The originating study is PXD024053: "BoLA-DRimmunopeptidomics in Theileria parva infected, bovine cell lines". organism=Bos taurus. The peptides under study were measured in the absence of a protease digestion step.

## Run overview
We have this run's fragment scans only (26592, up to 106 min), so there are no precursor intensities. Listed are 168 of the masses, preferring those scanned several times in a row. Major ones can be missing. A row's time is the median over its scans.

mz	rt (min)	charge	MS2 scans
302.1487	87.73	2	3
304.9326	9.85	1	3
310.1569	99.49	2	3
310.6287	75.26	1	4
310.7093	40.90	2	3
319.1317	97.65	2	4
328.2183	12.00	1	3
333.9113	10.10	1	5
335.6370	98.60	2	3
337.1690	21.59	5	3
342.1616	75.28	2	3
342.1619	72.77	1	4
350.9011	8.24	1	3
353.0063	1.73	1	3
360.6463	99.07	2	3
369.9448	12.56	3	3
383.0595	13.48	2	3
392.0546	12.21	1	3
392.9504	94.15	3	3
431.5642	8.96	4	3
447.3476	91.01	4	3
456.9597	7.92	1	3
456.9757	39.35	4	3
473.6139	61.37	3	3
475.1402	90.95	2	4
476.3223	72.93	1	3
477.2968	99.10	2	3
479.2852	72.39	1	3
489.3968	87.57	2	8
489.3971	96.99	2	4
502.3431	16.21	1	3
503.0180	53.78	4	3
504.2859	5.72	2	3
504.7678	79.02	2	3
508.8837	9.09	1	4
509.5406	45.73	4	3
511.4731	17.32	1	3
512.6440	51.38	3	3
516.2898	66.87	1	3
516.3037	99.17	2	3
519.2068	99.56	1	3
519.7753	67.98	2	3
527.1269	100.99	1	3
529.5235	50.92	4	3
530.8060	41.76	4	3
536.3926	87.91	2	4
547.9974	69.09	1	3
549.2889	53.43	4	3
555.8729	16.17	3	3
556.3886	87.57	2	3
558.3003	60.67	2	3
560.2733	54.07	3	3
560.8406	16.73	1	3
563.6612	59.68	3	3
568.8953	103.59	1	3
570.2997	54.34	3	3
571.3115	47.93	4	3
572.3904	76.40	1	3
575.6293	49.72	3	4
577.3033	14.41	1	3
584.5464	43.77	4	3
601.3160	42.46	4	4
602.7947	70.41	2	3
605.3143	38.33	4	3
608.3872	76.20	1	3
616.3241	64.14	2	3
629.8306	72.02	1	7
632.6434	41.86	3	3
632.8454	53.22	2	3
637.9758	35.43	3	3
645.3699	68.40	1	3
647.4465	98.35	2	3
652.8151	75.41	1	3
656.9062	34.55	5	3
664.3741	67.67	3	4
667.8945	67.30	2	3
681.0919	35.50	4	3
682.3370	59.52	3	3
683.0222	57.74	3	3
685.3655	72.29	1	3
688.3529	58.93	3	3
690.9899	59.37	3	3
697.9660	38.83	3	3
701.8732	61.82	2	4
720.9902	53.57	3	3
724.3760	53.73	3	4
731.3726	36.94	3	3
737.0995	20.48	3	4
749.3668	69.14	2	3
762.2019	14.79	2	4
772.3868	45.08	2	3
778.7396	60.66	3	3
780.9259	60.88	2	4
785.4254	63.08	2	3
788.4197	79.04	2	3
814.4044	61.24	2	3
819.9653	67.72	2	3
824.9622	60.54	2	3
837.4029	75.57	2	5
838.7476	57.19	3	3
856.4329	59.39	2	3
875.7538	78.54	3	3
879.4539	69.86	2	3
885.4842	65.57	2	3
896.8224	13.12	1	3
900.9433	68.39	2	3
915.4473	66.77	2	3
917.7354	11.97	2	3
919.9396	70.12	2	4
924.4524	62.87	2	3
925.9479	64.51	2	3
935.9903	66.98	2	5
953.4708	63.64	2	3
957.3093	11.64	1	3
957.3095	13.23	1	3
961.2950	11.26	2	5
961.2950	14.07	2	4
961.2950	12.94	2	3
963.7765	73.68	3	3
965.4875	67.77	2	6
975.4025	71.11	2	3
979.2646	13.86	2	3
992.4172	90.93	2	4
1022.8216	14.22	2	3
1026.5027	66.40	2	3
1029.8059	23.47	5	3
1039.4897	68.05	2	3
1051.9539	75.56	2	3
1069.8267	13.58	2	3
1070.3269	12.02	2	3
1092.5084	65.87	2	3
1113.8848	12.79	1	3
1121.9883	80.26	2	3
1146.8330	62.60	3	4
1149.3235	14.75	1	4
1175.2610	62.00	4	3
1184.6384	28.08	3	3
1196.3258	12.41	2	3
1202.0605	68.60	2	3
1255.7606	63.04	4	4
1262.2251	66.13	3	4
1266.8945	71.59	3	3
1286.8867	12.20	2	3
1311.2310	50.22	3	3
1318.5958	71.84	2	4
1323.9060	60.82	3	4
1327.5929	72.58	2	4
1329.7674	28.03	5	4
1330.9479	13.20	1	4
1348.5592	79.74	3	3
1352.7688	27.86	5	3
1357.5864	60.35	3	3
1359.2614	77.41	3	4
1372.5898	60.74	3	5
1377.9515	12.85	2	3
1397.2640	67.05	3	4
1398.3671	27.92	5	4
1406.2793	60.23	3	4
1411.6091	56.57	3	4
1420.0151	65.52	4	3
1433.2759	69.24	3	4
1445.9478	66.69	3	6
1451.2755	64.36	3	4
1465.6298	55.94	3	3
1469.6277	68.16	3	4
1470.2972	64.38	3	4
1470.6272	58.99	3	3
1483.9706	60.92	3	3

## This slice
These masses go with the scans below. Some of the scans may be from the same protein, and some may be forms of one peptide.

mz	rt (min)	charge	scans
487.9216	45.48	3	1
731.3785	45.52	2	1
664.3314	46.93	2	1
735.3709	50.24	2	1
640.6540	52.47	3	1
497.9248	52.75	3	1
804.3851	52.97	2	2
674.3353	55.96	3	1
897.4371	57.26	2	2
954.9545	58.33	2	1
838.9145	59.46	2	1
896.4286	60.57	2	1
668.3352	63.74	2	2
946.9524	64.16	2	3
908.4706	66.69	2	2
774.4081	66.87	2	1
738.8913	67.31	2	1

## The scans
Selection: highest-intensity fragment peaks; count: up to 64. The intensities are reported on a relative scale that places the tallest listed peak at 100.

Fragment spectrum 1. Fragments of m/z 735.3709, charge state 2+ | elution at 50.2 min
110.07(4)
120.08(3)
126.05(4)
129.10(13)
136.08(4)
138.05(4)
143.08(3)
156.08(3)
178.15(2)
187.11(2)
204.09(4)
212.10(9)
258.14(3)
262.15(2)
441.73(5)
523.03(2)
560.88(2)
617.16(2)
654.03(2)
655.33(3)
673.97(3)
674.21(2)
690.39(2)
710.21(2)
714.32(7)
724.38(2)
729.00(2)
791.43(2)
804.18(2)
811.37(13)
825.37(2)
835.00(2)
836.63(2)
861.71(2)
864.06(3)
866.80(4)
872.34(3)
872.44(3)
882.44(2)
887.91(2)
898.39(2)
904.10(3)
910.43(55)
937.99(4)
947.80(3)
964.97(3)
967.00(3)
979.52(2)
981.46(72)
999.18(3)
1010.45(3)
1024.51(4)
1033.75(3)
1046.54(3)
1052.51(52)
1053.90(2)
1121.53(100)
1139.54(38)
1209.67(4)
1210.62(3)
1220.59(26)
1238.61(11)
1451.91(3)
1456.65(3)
Peak assignments: {"y2-H2O": 143.08, "internal SV": 187.11, "internal ASV": 258.14, "b13^2+": 655.33, "b6": 714.32, "b7": 811.37, "a8": 882.44, "b8": 910.43, "b9": 981.46, "a10": 1024.51, "b10": 1052.51, "b11-H2O": 1121.53, "b11": 1139.54, "a12": 1210.62, "b12-H2O": 1220.59, "b12": 1238.61}
Top candidate: (ac)-ASQNRDPVAASVAAA
Chance of being right: 99%
Other contenders: -
Protein: Ubiquitin-conjugating enzyme E2 C (UBE2C, Q32PA5)

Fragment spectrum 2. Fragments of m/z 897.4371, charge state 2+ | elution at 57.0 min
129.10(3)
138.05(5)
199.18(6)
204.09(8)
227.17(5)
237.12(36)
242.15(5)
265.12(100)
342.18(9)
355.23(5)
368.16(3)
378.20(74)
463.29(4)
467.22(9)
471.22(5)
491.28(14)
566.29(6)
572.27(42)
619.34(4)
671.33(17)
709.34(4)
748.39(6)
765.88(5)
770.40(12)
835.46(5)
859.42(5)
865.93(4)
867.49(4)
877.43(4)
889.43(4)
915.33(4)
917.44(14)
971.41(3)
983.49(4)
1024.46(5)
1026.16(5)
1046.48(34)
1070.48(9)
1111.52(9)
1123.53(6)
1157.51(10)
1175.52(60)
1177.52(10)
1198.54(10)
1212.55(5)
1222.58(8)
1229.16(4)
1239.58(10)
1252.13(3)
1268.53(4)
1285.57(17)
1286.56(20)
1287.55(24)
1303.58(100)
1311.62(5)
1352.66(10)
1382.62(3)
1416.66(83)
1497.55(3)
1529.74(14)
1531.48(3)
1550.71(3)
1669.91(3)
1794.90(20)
Peak assignments: {"internal II-CO": 199.18, "internal II": 227.17, "a2": 237.12, "internal IQ": 242.15, "b2": 265.12, "y3": 342.18, "internal IIQ": 355.23, "internal TEH": 368.16, "b3": 378.20, "a4": 463.29, "internal VTEH": 467.22, "y4": 471.22, "b4": 491.28, "y5": 572.27, "b5": 619.34, "y6": 671.33, "b6": 748.39, "y7": 770.40, "b7-H2O": 859.42, "b7": 877.43, "y8": 917.44, "b8": 1024.46, "y9": 1046.48, "y10-CH4SO": 1111.52, "b9": 1123.53, "y10-H2O": 1157.51, "y10": 1175.52, "y11-CH4SO": 1239.58, "y11-H2O": 1285.57, "y11-NH3": 1286.56, "y11": 1303.58, "y12-CH4SO": 1352.66, "y12": 1416.66, "y13": 1529.74}
Top candidate: TYIIQEEM(ox)VVTEHVS
Chance of being right: 99%
Other contenders: -
Protein: Integral membrane protein 2C (ITM2C, A2VDN0)

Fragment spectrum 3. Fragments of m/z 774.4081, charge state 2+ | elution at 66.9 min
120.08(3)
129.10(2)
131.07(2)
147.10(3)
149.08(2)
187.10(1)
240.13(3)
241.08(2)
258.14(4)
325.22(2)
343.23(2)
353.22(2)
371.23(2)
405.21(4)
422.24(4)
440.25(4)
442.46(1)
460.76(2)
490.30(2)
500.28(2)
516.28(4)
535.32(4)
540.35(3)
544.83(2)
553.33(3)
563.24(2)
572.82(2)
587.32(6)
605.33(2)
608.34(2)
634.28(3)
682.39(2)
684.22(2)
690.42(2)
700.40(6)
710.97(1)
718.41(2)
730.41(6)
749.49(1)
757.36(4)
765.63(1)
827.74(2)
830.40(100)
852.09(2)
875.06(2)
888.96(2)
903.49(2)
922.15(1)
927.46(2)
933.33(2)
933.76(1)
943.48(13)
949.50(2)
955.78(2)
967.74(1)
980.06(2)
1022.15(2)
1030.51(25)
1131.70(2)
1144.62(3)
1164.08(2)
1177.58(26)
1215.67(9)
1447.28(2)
Peak assignments: {"imm F": 120.08, "b3-H2O": 240.13, "b3": 258.14, "a4": 343.23, "b4-H2O": 353.22, "b4": 371.23, "internal GSLF": 405.21, "b5-H2O": 500.28, "y5": 563.24, "b6-H2O": 587.32, "b6": 605.33, "y6": 634.28, "a7": 690.42, "b7-H2O": 700.40, "b7": 718.41, "y8": 830.40, "y9": 943.48, "y10": 1030.51, "y11": 1177.58}
Top candidate: IGSLFSIPVASDRDA
Chance of being right: 99%
Other contenders: -
Protein: Protocadherin 1 (PCDH1, A0AAA9SN71)

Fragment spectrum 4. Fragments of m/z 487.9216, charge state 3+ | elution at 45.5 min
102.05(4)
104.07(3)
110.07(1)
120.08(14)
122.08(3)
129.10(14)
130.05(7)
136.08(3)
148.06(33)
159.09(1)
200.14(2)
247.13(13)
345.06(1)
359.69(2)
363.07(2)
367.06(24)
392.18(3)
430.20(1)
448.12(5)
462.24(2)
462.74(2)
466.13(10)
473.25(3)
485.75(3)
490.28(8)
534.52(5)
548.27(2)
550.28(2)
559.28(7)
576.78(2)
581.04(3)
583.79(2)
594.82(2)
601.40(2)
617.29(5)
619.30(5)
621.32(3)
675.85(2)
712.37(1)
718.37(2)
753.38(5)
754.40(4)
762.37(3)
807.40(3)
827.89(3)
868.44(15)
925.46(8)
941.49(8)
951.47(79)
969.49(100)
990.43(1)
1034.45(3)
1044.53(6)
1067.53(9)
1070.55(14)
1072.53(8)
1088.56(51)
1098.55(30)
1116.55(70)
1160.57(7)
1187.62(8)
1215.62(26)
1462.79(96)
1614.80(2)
Peak assignments: {"imm E": 102.05, "imm H": 110.07, "imm F": 120.08, "y1-H2O": 130.05, "y1": 148.06, "y2": 247.13, "b6": 754.40, "b7": 868.44, "a8": 941.49, "b8-H2O": 951.47, "b8": 969.49, "a9": 1088.56, "b9-H2O": 1098.55, "b9": 1116.55, "b10": 1215.62}
Top candidate: AIRHFENTFVVE
Chance of being right: 99%
Other contenders: -
Protein: Integral membrane protein 2C (ITM2C, A2VDN0)

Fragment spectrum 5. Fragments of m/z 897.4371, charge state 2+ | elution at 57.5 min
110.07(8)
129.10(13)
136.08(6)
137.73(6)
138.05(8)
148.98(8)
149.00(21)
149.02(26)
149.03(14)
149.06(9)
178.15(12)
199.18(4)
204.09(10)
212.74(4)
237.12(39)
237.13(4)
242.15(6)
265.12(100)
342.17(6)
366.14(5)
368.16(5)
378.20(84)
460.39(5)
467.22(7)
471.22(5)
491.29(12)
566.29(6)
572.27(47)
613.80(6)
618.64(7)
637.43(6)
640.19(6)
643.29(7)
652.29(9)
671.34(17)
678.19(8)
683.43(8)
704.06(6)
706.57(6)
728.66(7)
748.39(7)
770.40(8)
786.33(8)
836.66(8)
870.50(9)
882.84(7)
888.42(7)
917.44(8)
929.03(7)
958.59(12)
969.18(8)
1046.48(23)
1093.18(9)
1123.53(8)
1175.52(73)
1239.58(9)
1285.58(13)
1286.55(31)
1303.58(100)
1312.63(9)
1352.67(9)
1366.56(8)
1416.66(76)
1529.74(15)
The same precursor as scan 2. Shared peaks include scan 2's y6, y7, y8, y9, y10, y11, y12 and y13.
Peak assignments: {"imm H": 110.07, "imm Y": 136.08, "a2": 237.12, "internal HV": 237.13, "internal IQ": 242.15, "b2": 265.12, "y3": 342.17, "internal TEH": 368.16, "b3": 378.20, "internal VTEH": 467.22, "y4": 471.22, "b4": 491.29, "y5": 572.27, "y11-H2O^2+": 643.29, "y11^2+": 652.29, "y6": 671.34, "b6": 748.39, "y7": 770.40, "prec-H2O^2+": 888.42, "y8": 917.44, "y9": 1046.48, "b9": 1123.53, "y10": 1175.52, "y11-CH4SO": 1239.58, "y11-H2O": 1285.58, "y11-NH3": 1286.55, "y11": 1303.58, "y12-CH4SO": 1352.67, "y12": 1416.66, "y13": 1529.74}
Top candidate: TYIIQEEM(ox)VVTEHVS
Chance of being right: 99%
Other contenders: -
Protein: Integral membrane protein 2C (ITM2C, A2VDN0)

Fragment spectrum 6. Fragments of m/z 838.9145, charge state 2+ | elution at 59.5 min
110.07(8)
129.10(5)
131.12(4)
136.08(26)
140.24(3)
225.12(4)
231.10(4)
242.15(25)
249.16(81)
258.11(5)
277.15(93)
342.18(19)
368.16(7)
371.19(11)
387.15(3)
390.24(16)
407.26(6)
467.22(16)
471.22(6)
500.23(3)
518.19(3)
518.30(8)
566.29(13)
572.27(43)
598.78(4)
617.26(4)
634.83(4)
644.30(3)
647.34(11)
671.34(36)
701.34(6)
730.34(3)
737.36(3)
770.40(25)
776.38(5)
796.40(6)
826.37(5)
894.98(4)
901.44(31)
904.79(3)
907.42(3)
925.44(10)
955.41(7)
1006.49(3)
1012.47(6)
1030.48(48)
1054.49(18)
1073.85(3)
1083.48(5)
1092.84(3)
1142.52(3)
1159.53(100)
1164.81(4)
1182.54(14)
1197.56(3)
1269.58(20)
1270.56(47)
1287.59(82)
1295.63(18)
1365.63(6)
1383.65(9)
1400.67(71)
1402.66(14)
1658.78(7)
Relative to scan 2, this peptide measures about 117.05 Da lighter. Shared peaks include scan 2's y3, y4, y5, y6 and y7. Shifted by that mass: scan 2's b8 to 907.42 (b7 here), b9 to 1006.49 (b8 here).
Peak assignments: {"imm H": 110.07, "imm Y": 136.08, "internal TE": 231.10, "internal IQ": 242.15, "a2": 249.16, "internal QE": 258.11, "b2": 277.15, "y3": 342.18, "internal TEH": 368.16, "internal IQE": 371.19, "internal QEE": 387.15, "b3": 390.24, "internal VTEH": 467.22, "y4": 471.22, "internal IQEE": 500.23, "internal QEEM": 518.19, "b4": 518.30, "y5": 572.27, "y11^2+": 644.30, "b5": 647.34, "y6": 671.34, "y7": 770.40, "b6": 776.38, "y8": 901.44, "b7": 907.42, "b8": 1006.49, "y9-H2O": 1012.47, "y9": 1030.48, "y10": 1159.53, "y11-H2O": 1269.58, "y11-NH3": 1270.56, "y11": 1287.59, "y12-NH3": 1383.65, "y12": 1400.67}
Top candidate: YIIQEEMVVTEHVS
Chance of being right: 99%
Other contenders: -
Protein: Integral membrane protein 2C (ITM2C, A2VDN0)

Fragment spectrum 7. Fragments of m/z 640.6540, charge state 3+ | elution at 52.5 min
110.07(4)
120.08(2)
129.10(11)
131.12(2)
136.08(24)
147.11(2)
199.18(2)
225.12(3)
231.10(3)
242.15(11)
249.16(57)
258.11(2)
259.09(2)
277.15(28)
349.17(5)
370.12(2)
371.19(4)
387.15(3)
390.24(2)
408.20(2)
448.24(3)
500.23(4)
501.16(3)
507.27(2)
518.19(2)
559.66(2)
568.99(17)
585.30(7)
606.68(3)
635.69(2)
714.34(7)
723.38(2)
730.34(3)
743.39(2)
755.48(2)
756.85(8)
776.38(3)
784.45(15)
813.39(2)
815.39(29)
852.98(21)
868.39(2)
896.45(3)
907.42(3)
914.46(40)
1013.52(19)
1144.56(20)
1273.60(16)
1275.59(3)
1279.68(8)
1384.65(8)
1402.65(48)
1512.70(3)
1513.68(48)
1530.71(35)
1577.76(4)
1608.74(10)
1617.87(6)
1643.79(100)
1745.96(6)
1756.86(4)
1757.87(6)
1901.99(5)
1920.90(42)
Relative to scan 6, this peptide measures about 243.13 Da heavier. Shared peaks include scan 6's b2, b3, b6 and b7. Moved by the same mass: scan 6's y3 to 585.30 (y5 here), y4 to 714.34 (y6 here), y5 to 815.39 (y7 here), y6 to 914.46 (y8 here), y7 to 1013.52 (y9 here).
Peak assignments: {"imm H": 110.07, "y1-H2O": 129.10, "imm Y": 136.08, "y1": 147.11, "internal TE": 231.10, "internal IQ": 242.15, "a2": 249.16, "internal QE": 258.11, "internal EE": 259.09, "b2": 277.15, "y3": 349.17, "internal IQE": 371.19, "internal QEE": 387.15, "b3": 390.24, "y7^2+": 408.20, "y4": 448.24, "internal IQEE": 500.23, "y9^2+": 507.27, "internal QEEM": 518.19, "y5": 585.30, "y6": 714.34, "y13-H2O^2+": 756.85, "b6": 776.38, "y14-H2O^2+": 813.39, "y7": 815.39, "y8-H2O": 896.45, "b7": 907.42, "y8": 914.46, "y9": 1013.52, "y10": 1144.56, "y11": 1273.60, "y12-H2O": 1384.65, "y12": 1402.65, "y13-H2O": 1512.70, "y13-NH3": 1513.68, "y13": 1530.71, "y14": 1643.79, "y15": 1756.86, "y15 isotope": 1757.87}
Top candidate: YIIQEEMVVTEHVSDK
Chance of being right: 99%
Other contenders: -
Protein: Integral membrane protein 2C (ITM2C, A2VDN0)

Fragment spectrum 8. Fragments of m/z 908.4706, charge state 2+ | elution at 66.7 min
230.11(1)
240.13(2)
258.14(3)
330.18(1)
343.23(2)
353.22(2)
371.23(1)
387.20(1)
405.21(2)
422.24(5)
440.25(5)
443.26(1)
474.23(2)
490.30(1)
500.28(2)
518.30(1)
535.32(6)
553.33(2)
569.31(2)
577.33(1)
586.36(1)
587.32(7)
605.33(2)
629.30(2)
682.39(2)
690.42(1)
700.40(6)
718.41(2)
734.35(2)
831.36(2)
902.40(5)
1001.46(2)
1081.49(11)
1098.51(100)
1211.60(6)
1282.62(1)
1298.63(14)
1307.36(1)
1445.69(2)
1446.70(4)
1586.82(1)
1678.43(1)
Compared with scan 3, the neutral mass is about 268.12 Da heavier. The peaks in common include that scan's b3, b4, b6 and b7. Shifted by that mass: that scan's y5 to 831.36 (y8 here), y6 to 902.40 (y9 here), y8 to 1098.51 (y11 here), y9 to 1211.60 (y12 here), y10 to 1298.63 (y13 here).
Peak assignments: {"y2": 230.11, "b3-H2O": 240.13, "b3": 258.14, "a4": 343.23, "b4-H2O": 353.22, "b4": 371.23, "internal GSLF": 405.21, "a5": 490.30, "b5-H2O": 500.28, "b5": 518.30, "a6": 577.33, "b6-H2O": 587.32, "b6": 605.33, "y6": 629.30, "a7": 690.42, "b7-H2O": 700.40, "b7": 718.41, "y8": 831.36, "y9": 902.40, "y10": 1001.46, "y11-NH3": 1081.49, "y11": 1098.51, "y12": 1211.60, "y13": 1298.63, "y14": 1445.69, "b16": 1586.82}
Top candidate: IGSLFSIPVASDRDAGPN
Chance of being right: 99%
Other contenders: -
Protein: Protocadherin 1 (PCDH1, A0AAA9SN71)

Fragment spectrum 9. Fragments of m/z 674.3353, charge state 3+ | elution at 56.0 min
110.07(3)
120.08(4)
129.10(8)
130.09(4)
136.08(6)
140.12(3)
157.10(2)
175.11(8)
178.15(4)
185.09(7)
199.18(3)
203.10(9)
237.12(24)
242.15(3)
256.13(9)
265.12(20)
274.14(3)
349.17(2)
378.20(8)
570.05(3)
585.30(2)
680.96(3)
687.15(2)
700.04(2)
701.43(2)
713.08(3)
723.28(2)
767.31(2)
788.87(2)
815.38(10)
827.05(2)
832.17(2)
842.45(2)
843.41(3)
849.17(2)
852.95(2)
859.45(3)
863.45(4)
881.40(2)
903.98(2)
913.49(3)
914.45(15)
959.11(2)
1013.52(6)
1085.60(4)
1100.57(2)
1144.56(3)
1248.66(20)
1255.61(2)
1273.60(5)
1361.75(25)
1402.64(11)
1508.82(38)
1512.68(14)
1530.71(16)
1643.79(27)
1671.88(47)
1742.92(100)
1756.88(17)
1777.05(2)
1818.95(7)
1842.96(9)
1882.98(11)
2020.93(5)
Against scan 7, this peptide measures about 101.04 Da heavier. Shared peaks include that scan's y8, y9, y10, y11, y12, y13, y14 and y15. Moved by the same mass: scan 7's b2 to 378.20 (b3 here).
Peak assignments: {"imm H": 110.07, "y1-H2O": 129.10, "y1-NH3": 130.09, "imm Y": 136.08, "a2": 237.12, "b2": 265.12, "y3": 349.17, "b3": 378.20, "y5": 585.30, "y7": 815.38, "y8": 914.45, "y9": 1013.52, "y10": 1144.56, "y11": 1273.60, "y12": 1402.64, "y13-H2O": 1512.68, "y13": 1530.71, "y14": 1643.79, "y15": 1756.88}
Top candidate: TYIIQEEMVVTEHVSDK
Chance of being right: 99%
Other contenders: -
Protein: Integral membrane protein 2C (ITM2C, A2VDN0)

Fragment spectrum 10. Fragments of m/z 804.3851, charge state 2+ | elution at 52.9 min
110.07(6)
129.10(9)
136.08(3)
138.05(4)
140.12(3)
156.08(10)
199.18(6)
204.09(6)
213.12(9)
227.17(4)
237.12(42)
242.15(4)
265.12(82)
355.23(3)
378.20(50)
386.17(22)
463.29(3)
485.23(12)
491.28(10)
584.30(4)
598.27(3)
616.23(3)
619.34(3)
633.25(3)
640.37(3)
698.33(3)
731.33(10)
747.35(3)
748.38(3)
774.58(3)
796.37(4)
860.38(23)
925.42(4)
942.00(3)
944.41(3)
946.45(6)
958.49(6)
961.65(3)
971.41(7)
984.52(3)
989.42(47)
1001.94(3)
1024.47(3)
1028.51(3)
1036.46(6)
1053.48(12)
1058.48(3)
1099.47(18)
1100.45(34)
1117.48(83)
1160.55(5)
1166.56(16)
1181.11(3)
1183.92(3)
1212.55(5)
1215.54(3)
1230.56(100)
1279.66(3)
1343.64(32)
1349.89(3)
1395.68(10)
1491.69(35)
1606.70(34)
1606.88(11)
Against scan 2, the neutral mass is about 186.10 Da lighter. Shared peaks include that scan's b2, b3, b4, b5, b6 and b8. Moved by the same mass: that scan's y3 to 156.08 (y1 here), y5 to 386.17 (y3 here), y6 to 485.23 (y4 here), y7 to 584.30 (y5 here), y8 to 731.33 (y6 here).
Peak assignments: {"imm H": 110.07, "imm Y": 136.08, "y1": 156.08, "internal II-CO": 199.18, "internal II": 227.17, "a2": 237.12, "internal IQ": 242.15, "b2": 265.12, "internal IIQ": 355.23, "b3": 378.20, "y3": 386.17, "a4": 463.29, "y4": 485.23, "b4": 491.28, "y5": 584.30, "b5": 619.34, "y6": 731.33, "b6": 748.38, "y7": 860.38, "y8-CH4SO": 925.42, "y8-H2O": 971.41, "y8": 989.42, "b8": 1024.47, "y9-CH4SO": 1053.48, "y9-H2O": 1099.47, "y9-NH3": 1100.45, "y9": 1117.48, "y10-CH4SO": 1166.56, "y10-H2O": 1212.55, "y10": 1230.56, "y11": 1343.64}
Top candidate: TYIIQEEM(ox)VVTEH
Chance of being right: 99%
Other contenders: -
Protein: Integral membrane protein 2C (ITM2C, A2VDN0)

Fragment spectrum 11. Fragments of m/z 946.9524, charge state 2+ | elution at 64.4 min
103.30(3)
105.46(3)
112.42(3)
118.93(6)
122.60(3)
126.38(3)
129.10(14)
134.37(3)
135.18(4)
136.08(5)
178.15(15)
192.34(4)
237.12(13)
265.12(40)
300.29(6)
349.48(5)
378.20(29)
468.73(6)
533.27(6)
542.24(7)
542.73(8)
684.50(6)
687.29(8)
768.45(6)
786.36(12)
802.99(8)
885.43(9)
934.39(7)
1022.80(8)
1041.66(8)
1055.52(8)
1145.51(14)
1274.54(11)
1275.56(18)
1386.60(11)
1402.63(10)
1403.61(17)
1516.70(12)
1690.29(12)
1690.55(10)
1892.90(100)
Against scan 9, the neutral mass is about 128.09 Da lighter. Recurring here: that scan's b2 and b3. Moved by the same mass: scan 9's y7 to 687.29 (y6 here), y8 to 786.36 (y7 here), y9 to 885.43 (y8 here), y11 to 1145.51 (y10 here), y12 to 1274.54 (y11 here).
Peak assignments: {"imm Y": 136.08, "a2": 237.12, "b2": 265.12, "b3": 378.20, "y6": 687.29, "y7": 786.36, "y8": 885.43, "y10": 1145.51, "y11": 1274.54, "prec": 1892.90}
Top candidate: TYIIQEEMVVTEHVSD
Chance of being right: 99%
Other contenders: -
Protein: Integral membrane protein 2C (ITM2C, A2VDN0)

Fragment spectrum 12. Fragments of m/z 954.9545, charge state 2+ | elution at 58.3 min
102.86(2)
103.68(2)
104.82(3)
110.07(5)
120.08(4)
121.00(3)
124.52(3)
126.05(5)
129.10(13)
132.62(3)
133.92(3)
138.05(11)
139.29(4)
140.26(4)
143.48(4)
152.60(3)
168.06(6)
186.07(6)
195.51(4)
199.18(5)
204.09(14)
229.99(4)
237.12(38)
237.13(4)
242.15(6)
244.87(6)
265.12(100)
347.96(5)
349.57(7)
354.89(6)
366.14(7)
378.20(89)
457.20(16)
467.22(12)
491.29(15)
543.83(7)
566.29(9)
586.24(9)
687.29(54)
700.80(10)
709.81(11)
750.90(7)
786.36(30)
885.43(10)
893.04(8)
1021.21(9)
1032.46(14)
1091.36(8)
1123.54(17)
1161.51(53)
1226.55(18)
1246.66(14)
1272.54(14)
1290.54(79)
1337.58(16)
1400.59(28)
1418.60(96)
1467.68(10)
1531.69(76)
Relative to scan 11, this peptide measures about 16.00 Da heavier. Recurring here: scan 11's b2, b3, y6, y7 and y8. Moved by the same mass: that scan's y10 to 1161.51, y11 to 1290.54.
Peak assignments: {"imm H": 110.07, "a2": 237.12, "internal HV": 237.13, "internal IQ": 242.15, "b2": 265.12, "b3": 378.20, "y4": 457.20, "internal VTEH": 467.22, "b4": 491.29, "y5": 586.24, "y6": 687.29, "y12-H2O^2+": 700.80, "y12^2+": 709.81, "y7": 786.36, "y8": 885.43, "y9": 1032.46, "b9": 1123.54, "y10": 1161.51, "y11-CH4SO": 1226.55, "y11-H2O": 1272.54, "y11": 1290.54, "y12-H2O": 1400.59, "y12": 1418.60, "y13-CH4SO": 1467.68, "y13": 1531.69}
Top candidate: TYIIQEEM(ox)VVTEHVSD
Chance of being right: 99%
Other contenders: -
Protein: Integral membrane protein 2C (ITM2C, A2VDN0)

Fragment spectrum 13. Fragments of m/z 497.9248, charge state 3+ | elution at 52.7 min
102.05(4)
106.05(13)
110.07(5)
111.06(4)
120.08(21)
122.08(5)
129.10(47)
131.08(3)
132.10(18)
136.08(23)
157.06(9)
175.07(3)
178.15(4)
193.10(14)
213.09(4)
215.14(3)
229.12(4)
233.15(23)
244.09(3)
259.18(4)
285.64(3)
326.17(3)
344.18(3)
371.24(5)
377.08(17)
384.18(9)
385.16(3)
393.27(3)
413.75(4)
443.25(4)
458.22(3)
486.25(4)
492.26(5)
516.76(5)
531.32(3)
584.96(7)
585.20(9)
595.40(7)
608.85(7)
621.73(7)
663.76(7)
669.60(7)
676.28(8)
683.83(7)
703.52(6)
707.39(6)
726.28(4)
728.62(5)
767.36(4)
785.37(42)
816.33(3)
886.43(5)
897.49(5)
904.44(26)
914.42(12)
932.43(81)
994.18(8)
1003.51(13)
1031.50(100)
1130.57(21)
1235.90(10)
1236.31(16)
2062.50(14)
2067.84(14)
Peak assignments: {"imm E": 102.05, "imm H": 110.07, "imm F": 120.08, "y1": 132.10, "y2-H2O": 215.14, "internal VE": 229.12, "y2": 233.15, "internal EN": 244.09, "b4^2+": 285.64, "y3-H2O": 344.18, "b6-H2O^2+": 384.18, "y4-H2O": 443.25, "b6-H2O": 767.36, "b6": 785.37, "a7": 904.44, "b7-H2O": 914.42, "b7": 932.43, "a8": 1003.51, "b8": 1031.50, "b9": 1130.57}
Top candidate: RHFENTFVVETL
Chance of being right: 99%
Other contenders: -
Protein: Integral membrane protein 2C (ITM2C, A2VDN0)

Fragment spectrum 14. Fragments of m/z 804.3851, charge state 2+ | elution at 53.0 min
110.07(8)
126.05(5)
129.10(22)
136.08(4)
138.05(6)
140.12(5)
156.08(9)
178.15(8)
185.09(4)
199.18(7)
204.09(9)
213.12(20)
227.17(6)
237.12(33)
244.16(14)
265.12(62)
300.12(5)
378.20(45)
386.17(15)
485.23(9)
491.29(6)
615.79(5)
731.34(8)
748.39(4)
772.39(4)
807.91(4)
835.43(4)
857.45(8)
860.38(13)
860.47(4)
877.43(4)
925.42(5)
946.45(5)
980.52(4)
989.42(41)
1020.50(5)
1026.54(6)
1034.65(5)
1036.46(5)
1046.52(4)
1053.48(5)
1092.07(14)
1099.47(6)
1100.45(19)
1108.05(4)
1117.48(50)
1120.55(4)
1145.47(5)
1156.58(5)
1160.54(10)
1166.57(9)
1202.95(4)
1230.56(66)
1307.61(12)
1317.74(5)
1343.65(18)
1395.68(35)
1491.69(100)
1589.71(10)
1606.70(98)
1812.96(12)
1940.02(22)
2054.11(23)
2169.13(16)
Same precursor as scan 10 and at about the same time. Shared peaks include scan 10's y3, y4, y6, y7, y8, y9, y10 and y11.
Peak assignments: {"imm H": 110.07, "imm Y": 136.08, "y1": 156.08, "internal II-CO": 199.18, "internal II": 227.17, "a2": 237.12, "b2": 265.12, "b3": 378.20, "y3": 386.17, "y4": 485.23, "b4": 491.29, "y10^2+": 615.79, "y6": 731.34, "b6": 748.39, "prec-CH4SO^2+": 772.39, "y7": 860.38, "b7": 877.43, "y8-CH4SO": 925.42, "y8": 989.42, "y9-CH4SO": 1053.48, "y9-H2O": 1099.47, "y9-NH3": 1100.45, "y9": 1117.48, "y10-CH4SO": 1166.57, "y10": 1230.56, "y11": 1343.65}
Top candidate: TYIIQEEM(ox)VVTEH
Chance of being right: 99%
Other contenders: -
Protein: Integral membrane protein 2C (ITM2C, A2VDN0)

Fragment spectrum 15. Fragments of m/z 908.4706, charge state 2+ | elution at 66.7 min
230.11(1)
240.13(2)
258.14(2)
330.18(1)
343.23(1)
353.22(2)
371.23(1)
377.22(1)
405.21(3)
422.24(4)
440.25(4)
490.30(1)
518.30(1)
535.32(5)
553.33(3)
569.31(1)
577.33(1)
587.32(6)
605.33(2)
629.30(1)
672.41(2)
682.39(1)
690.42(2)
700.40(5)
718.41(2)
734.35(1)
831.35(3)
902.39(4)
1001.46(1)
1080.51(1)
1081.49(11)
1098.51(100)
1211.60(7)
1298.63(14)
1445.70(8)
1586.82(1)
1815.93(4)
Same precursor as scan 8 and at about the same time. Shared peaks include that scan's y6, y8, y9, y10, y11, y12, y13 and y14.
Peak assignments: {"y2": 230.11, "b3-H2O": 240.13, "b3": 258.14, "a4": 343.23, "b4-H2O": 353.22, "b4": 371.23, "internal GSLF": 405.21, "a5": 490.30, "b5": 518.30, "a6": 577.33, "b6-H2O": 587.32, "b6": 605.33, "y6": 629.30, "a7": 690.42, "b7-H2O": 700.40, "b7": 718.41, "y8": 831.35, "y9": 902.39, "y10": 1001.46, "y11-H2O": 1080.51, "y11-NH3": 1081.49, "y11": 1098.51, "y12": 1211.60, "y13": 1298.63, "y14": 1445.70, "b16": 1586.82}
Top candidate: IGSLFSIPVASDRDAGPN
Chance of being right: 99%
Other contenders: -
Protein: Protocadherin 1 (PCDH1, A0AAA9SN71)

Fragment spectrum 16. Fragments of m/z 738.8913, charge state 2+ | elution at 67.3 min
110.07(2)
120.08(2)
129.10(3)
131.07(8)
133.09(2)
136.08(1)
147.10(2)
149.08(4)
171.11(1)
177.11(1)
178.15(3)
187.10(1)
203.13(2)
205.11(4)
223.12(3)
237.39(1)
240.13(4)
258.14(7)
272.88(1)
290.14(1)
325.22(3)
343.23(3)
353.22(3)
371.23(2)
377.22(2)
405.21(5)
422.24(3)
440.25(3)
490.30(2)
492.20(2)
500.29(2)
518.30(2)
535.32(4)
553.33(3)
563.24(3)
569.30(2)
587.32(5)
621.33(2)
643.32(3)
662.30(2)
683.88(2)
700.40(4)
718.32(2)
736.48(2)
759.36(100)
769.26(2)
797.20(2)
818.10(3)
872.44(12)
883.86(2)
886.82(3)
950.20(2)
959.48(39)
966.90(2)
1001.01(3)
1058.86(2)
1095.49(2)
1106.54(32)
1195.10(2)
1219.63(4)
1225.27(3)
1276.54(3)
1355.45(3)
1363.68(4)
Compared with scan 3, the neutral mass is about 71.03 Da lighter. The peaks in common include scan 3's b3 and b4. Shifted by that mass: that scan's y5 to 492.20 (y4 here), y6 to 563.24 (y5 here), y8 to 759.36 (y7 here), y9 to 872.44 (y8 here), y10 to 959.48 (y9 here).
Peak assignments: {"imm F": 120.08, "b2": 171.11, "b3-H2O": 240.13, "b3": 258.14, "y2": 290.14, "a4": 343.23, "b4-H2O": 353.22, "b4": 371.23, "internal GSLF": 405.21, "a5": 490.30, "y4": 492.20, "b5-H2O": 500.29, "b5": 518.30, "y5": 563.24, "b6-H2O": 587.32, "y6": 662.30, "b7-H2O": 700.40, "y7": 759.36, "y8": 872.44, "y9": 959.48, "y10": 1106.54, "y11": 1219.63, "y13": 1363.68}
Top candidate: IGSLFSIPVASDRD
Chance of being right: 99%
Other contenders: -
Protein: Protocadherin 1 (PCDH1, A0AAA9SN71)

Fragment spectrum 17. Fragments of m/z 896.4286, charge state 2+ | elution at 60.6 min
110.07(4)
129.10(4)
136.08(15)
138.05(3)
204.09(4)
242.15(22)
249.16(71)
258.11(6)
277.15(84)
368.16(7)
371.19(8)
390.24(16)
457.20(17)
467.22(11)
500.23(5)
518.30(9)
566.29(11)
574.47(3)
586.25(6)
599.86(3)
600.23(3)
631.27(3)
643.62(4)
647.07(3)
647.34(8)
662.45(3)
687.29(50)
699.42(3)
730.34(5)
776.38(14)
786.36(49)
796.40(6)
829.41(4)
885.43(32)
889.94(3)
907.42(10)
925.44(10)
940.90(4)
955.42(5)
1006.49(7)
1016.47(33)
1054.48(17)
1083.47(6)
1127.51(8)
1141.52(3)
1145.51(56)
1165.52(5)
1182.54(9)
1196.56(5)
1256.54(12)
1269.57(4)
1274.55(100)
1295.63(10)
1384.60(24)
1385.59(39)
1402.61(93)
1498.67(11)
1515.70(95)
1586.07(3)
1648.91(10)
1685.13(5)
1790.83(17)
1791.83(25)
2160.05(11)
Relative to scan 11, the neutral mass is about 101.05 Da lighter. The peaks in common include that scan's y6, y7, y8, y10 and y11. Shifted by that mass: that scan's b3 to 277.15 (b2 here).
Peak assignments: {"imm H": 110.07, "imm Y": 136.08, "internal IQ": 242.15, "a2": 249.16, "internal QE": 258.11, "b2": 277.15, "internal TEH": 368.16, "internal IQE": 371.19, "b3": 390.24, "y4": 457.20, "internal VTEH": 467.22, "internal IQEE": 500.23, "b4": 518.30, "y5": 586.25, "b5": 647.34, "y6": 687.29, "b6": 776.38, "y7": 786.36, "y8": 885.43, "b7": 907.42, "b8": 1006.49, "y9": 1016.47, "y10-H2O": 1127.51, "y10": 1145.51, "y11-H2O": 1256.54, "y11": 1274.55, "y12-H2O": 1384.60, "y12-NH3": 1385.59, "y12": 1402.61, "y13-NH3": 1498.67, "y13": 1515.70, "prec": 1791.83}
Top candidate: YIIQEEMVVTEHVSD
Chance of being right: 99%
Other contenders: -
Protein: Integral membrane protein 2C (ITM2C, A2VDN0)

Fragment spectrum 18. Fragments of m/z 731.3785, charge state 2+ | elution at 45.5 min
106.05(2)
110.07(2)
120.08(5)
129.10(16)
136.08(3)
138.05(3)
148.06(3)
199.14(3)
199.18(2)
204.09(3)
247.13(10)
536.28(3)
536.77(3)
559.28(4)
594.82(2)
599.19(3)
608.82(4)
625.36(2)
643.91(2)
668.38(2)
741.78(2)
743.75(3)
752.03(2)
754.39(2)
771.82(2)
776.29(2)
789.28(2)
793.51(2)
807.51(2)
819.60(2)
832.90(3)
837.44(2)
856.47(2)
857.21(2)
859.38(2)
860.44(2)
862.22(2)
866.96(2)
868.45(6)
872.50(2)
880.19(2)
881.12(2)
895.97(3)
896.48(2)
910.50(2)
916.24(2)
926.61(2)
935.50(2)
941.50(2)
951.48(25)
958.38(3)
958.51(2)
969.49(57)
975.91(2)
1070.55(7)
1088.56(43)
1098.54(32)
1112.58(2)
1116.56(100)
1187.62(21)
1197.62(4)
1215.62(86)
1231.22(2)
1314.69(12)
The same neutral mass as scan 4, at another charge and at about the same time. The peaks in common include that scan's b6, b8, b9, b10, y1 and y2.
Peak assignments: {"imm H": 110.07, "imm F": 120.08, "y1": 148.06, "internal VV": 199.14, "y2": 247.13, "b5": 625.36, "b6": 754.39, "b8-H2O": 951.48, "b8": 969.49, "a9": 1088.56, "b9-H2O": 1098.54, "b9": 1116.56, "a10": 1187.62, "b10-H2O": 1197.62, "b10": 1215.62, "b11": 1314.69}
Top candidate: AIRHFENTFVVE
Chance of being right: 99%
Other contenders: -
Protein: Integral membrane protein 2C (ITM2C, A2VDN0)

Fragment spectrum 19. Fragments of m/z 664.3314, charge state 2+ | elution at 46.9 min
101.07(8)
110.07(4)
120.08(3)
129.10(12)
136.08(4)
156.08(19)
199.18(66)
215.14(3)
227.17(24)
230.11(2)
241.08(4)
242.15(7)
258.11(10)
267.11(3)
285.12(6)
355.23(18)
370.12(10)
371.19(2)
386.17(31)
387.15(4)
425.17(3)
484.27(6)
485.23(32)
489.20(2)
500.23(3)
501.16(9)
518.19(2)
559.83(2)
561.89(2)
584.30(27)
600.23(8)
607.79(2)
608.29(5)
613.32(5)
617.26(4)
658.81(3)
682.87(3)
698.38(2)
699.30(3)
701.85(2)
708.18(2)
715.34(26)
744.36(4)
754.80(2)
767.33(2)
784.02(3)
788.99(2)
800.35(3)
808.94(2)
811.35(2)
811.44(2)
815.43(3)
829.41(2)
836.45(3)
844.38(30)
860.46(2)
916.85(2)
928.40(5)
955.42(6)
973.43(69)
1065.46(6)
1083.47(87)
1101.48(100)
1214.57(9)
Compared with scan 10, the neutral mass is about 280.11 Da lighter. Shared peaks include scan 10's y1, y3, y4 and y5. Moved by the same mass: scan 10's b8 to 744.36 (b6 here).
Peak assignments: {"imm Q": 101.07, "imm H": 110.07, "y1": 156.08, "a2": 199.18, "b2": 227.17, "internal QE-CO": 230.11, "internal IQ": 242.15, "internal QE": 258.11, "y2-H2O": 267.11, "y2": 285.12, "b3": 355.23, "internal IQE": 371.19, "y3": 386.17, "internal QEE": 387.15, "b4": 484.27, "y4": 485.23, "internal EEMV": 489.20, "internal IQEE": 500.23, "internal QEEM": 518.19, "y5": 584.30, "y10^2+": 607.79, "b5": 613.32, "y6": 715.34, "b6": 744.36, "y7": 844.38, "y8-H2O": 955.42, "y8": 973.43, "y9-H2O": 1083.47, "y9": 1101.48, "y10": 1214.57}
Top candidate: IIQEEMVVTEH
Chance of being right: 99%
Other contenders: -
Protein: Integral membrane protein 2C (ITM2C, A2VDN0)

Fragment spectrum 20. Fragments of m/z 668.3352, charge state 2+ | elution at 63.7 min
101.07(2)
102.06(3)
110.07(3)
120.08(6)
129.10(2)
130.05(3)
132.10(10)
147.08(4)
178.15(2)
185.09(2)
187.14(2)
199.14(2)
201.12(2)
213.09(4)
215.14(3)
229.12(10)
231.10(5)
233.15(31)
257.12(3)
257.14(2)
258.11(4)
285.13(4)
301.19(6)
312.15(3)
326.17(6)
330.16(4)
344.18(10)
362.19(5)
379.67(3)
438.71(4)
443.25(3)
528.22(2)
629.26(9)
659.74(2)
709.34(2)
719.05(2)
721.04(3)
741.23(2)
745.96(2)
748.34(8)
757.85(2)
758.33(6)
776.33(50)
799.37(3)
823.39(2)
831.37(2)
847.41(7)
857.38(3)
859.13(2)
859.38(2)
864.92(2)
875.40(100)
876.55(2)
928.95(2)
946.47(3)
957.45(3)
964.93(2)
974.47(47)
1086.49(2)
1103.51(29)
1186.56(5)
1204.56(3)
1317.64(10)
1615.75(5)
Relative to scan 13, the neutral mass is about 156.10 Da lighter. Recurring here: scan 13's y1 and y2. Shifted by that mass: scan 13's b6 to 629.26 (b5 here), b7 to 776.33 (b6 here), b8 to 875.40 (b7 here), b9 to 974.47 (b8 here).
Peak assignments: {"imm E": 102.06, "imm H": 110.07, "imm F": 120.08, "y1": 132.10, "internal VV": 199.14, "internal VE-CO": 201.12, "internal ET-H2O": 213.09, "y2-H2O": 215.14, "internal VE": 229.12, "internal ET": 231.10, "y2": 233.15, "a2": 257.14, "b2": 285.13, "internal VET-H2O": 312.15, "internal VET": 330.16, "y3-H2O": 344.18, "y3": 362.19, "b6-H2O^2+": 379.67, "y4-H2O": 443.25, "b4": 528.22, "b5": 629.26, "a6": 748.34, "b6-H2O": 758.33, "b6": 776.33, "a7": 847.41, "b7-H2O": 857.38, "b7": 875.40, "a8": 946.47, "b8-NH3": 957.45, "b8": 974.47, "b9-NH3": 1086.49, "b9": 1103.51, "b10-H2O": 1186.56, "b10": 1204.56}
Top candidate: HFENTFVVETL
Chance of being right: 99%
Other contenders: -
Protein: Integral membrane protein 2C (ITM2C, A2VDN0)

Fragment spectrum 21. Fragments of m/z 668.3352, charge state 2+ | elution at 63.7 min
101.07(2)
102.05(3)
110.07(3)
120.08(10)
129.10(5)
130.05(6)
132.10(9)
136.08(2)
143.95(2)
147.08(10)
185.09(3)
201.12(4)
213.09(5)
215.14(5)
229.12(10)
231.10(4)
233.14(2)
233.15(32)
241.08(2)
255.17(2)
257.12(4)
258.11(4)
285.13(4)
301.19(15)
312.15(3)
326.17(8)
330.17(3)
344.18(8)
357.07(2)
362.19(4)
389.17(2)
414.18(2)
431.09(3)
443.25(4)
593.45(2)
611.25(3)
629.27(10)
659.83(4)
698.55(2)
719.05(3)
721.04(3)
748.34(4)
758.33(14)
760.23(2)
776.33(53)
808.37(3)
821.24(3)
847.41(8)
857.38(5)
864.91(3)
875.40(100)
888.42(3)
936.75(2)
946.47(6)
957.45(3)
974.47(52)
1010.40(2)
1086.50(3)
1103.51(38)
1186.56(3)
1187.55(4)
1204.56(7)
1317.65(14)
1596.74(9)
Same precursor as scan 20 and at about the same time. Shared peaks include that scan's b6, b7, b8, b9, b10, y1, y2 and y3.
Peak assignments: {"imm E": 102.05, "imm H": 110.07, "imm F": 120.08, "y1": 132.10, "internal VE-CO": 201.12, "internal ET-H2O": 213.09, "y2-H2O": 215.14, "internal VE": 229.12, "internal ET": 231.10, "y2": 233.15, "b2": 285.13, "internal VET-H2O": 312.15, "internal VET": 330.17, "y3-H2O": 344.18, "y3": 362.19, "b3": 414.18, "y4-H2O": 443.25, "b5-H2O": 611.25, "b5": 629.27, "a6": 748.34, "b6-H2O": 758.33, "b6": 776.33, "a7": 847.41, "b7": 875.40, "a8": 946.47, "b8-NH3": 957.45, "b8": 974.47, "b9": 1103.51, "b10-H2O": 1186.56, "b10": 1204.56}
Top candidate: HFENTFVVETL
Chance of being right: 99%
Other contenders: -
Protein: Integral membrane protein 2C (ITM2C, A2VDN0)

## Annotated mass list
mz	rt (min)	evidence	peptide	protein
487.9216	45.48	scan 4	AIRHFENTFVVE	ITM2C
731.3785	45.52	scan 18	AIRHFENTFVVE	ITM2C
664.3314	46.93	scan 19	IIQEEMVVTEH	ITM2C
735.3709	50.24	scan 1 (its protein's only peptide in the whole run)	(ac)-ASQNRDPVAASVAAA	UBE2C (rests on one peptide)
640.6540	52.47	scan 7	YIIQEEMVVTEHVSDK	ITM2C
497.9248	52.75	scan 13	RHFENTFVVETL	ITM2C
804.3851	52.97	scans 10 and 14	TYIIQEEM(ox)VVTEH	ITM2C
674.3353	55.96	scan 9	TYIIQEEMVVTEHVSDK	ITM2C
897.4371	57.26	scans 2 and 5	TYIIQEEM(ox)VVTEHVS	ITM2C
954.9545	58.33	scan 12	TYIIQEEM(ox)VVTEHVSD	ITM2C
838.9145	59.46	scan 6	YIIQEEMVVTEHVS	ITM2C
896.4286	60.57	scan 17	YIIQEEMVVTEHVSD	ITM2C
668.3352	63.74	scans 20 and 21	HFENTFVVETL	ITM2C
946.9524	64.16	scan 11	TYIIQEEMVVTEHVSD	ITM2C
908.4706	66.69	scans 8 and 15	IGSLFSIPVASDRDAGPN	PCDH1
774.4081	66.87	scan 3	IGSLFSIPVASDRDA	PCDH1
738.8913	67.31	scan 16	IGSLFSIPVASDRD	PCDH1

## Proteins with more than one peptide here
- Scans 2, 4, 5, 6, 7, 9, 10, 11, 12, 13, 14, 17, 18, 19, 20 and 21: 11 peptides of Integral membrane protein 2C (ITM2C, A2VDN0). These scans cover residues 199-215 and 253-266 of its 271 residues.
- Scans 3, 8, 15 and 16: 3 peptides of Protocadherin 1 (PCDH1, A0AAA9SN71). These scans cover residues 183-200 of its 1237 residues.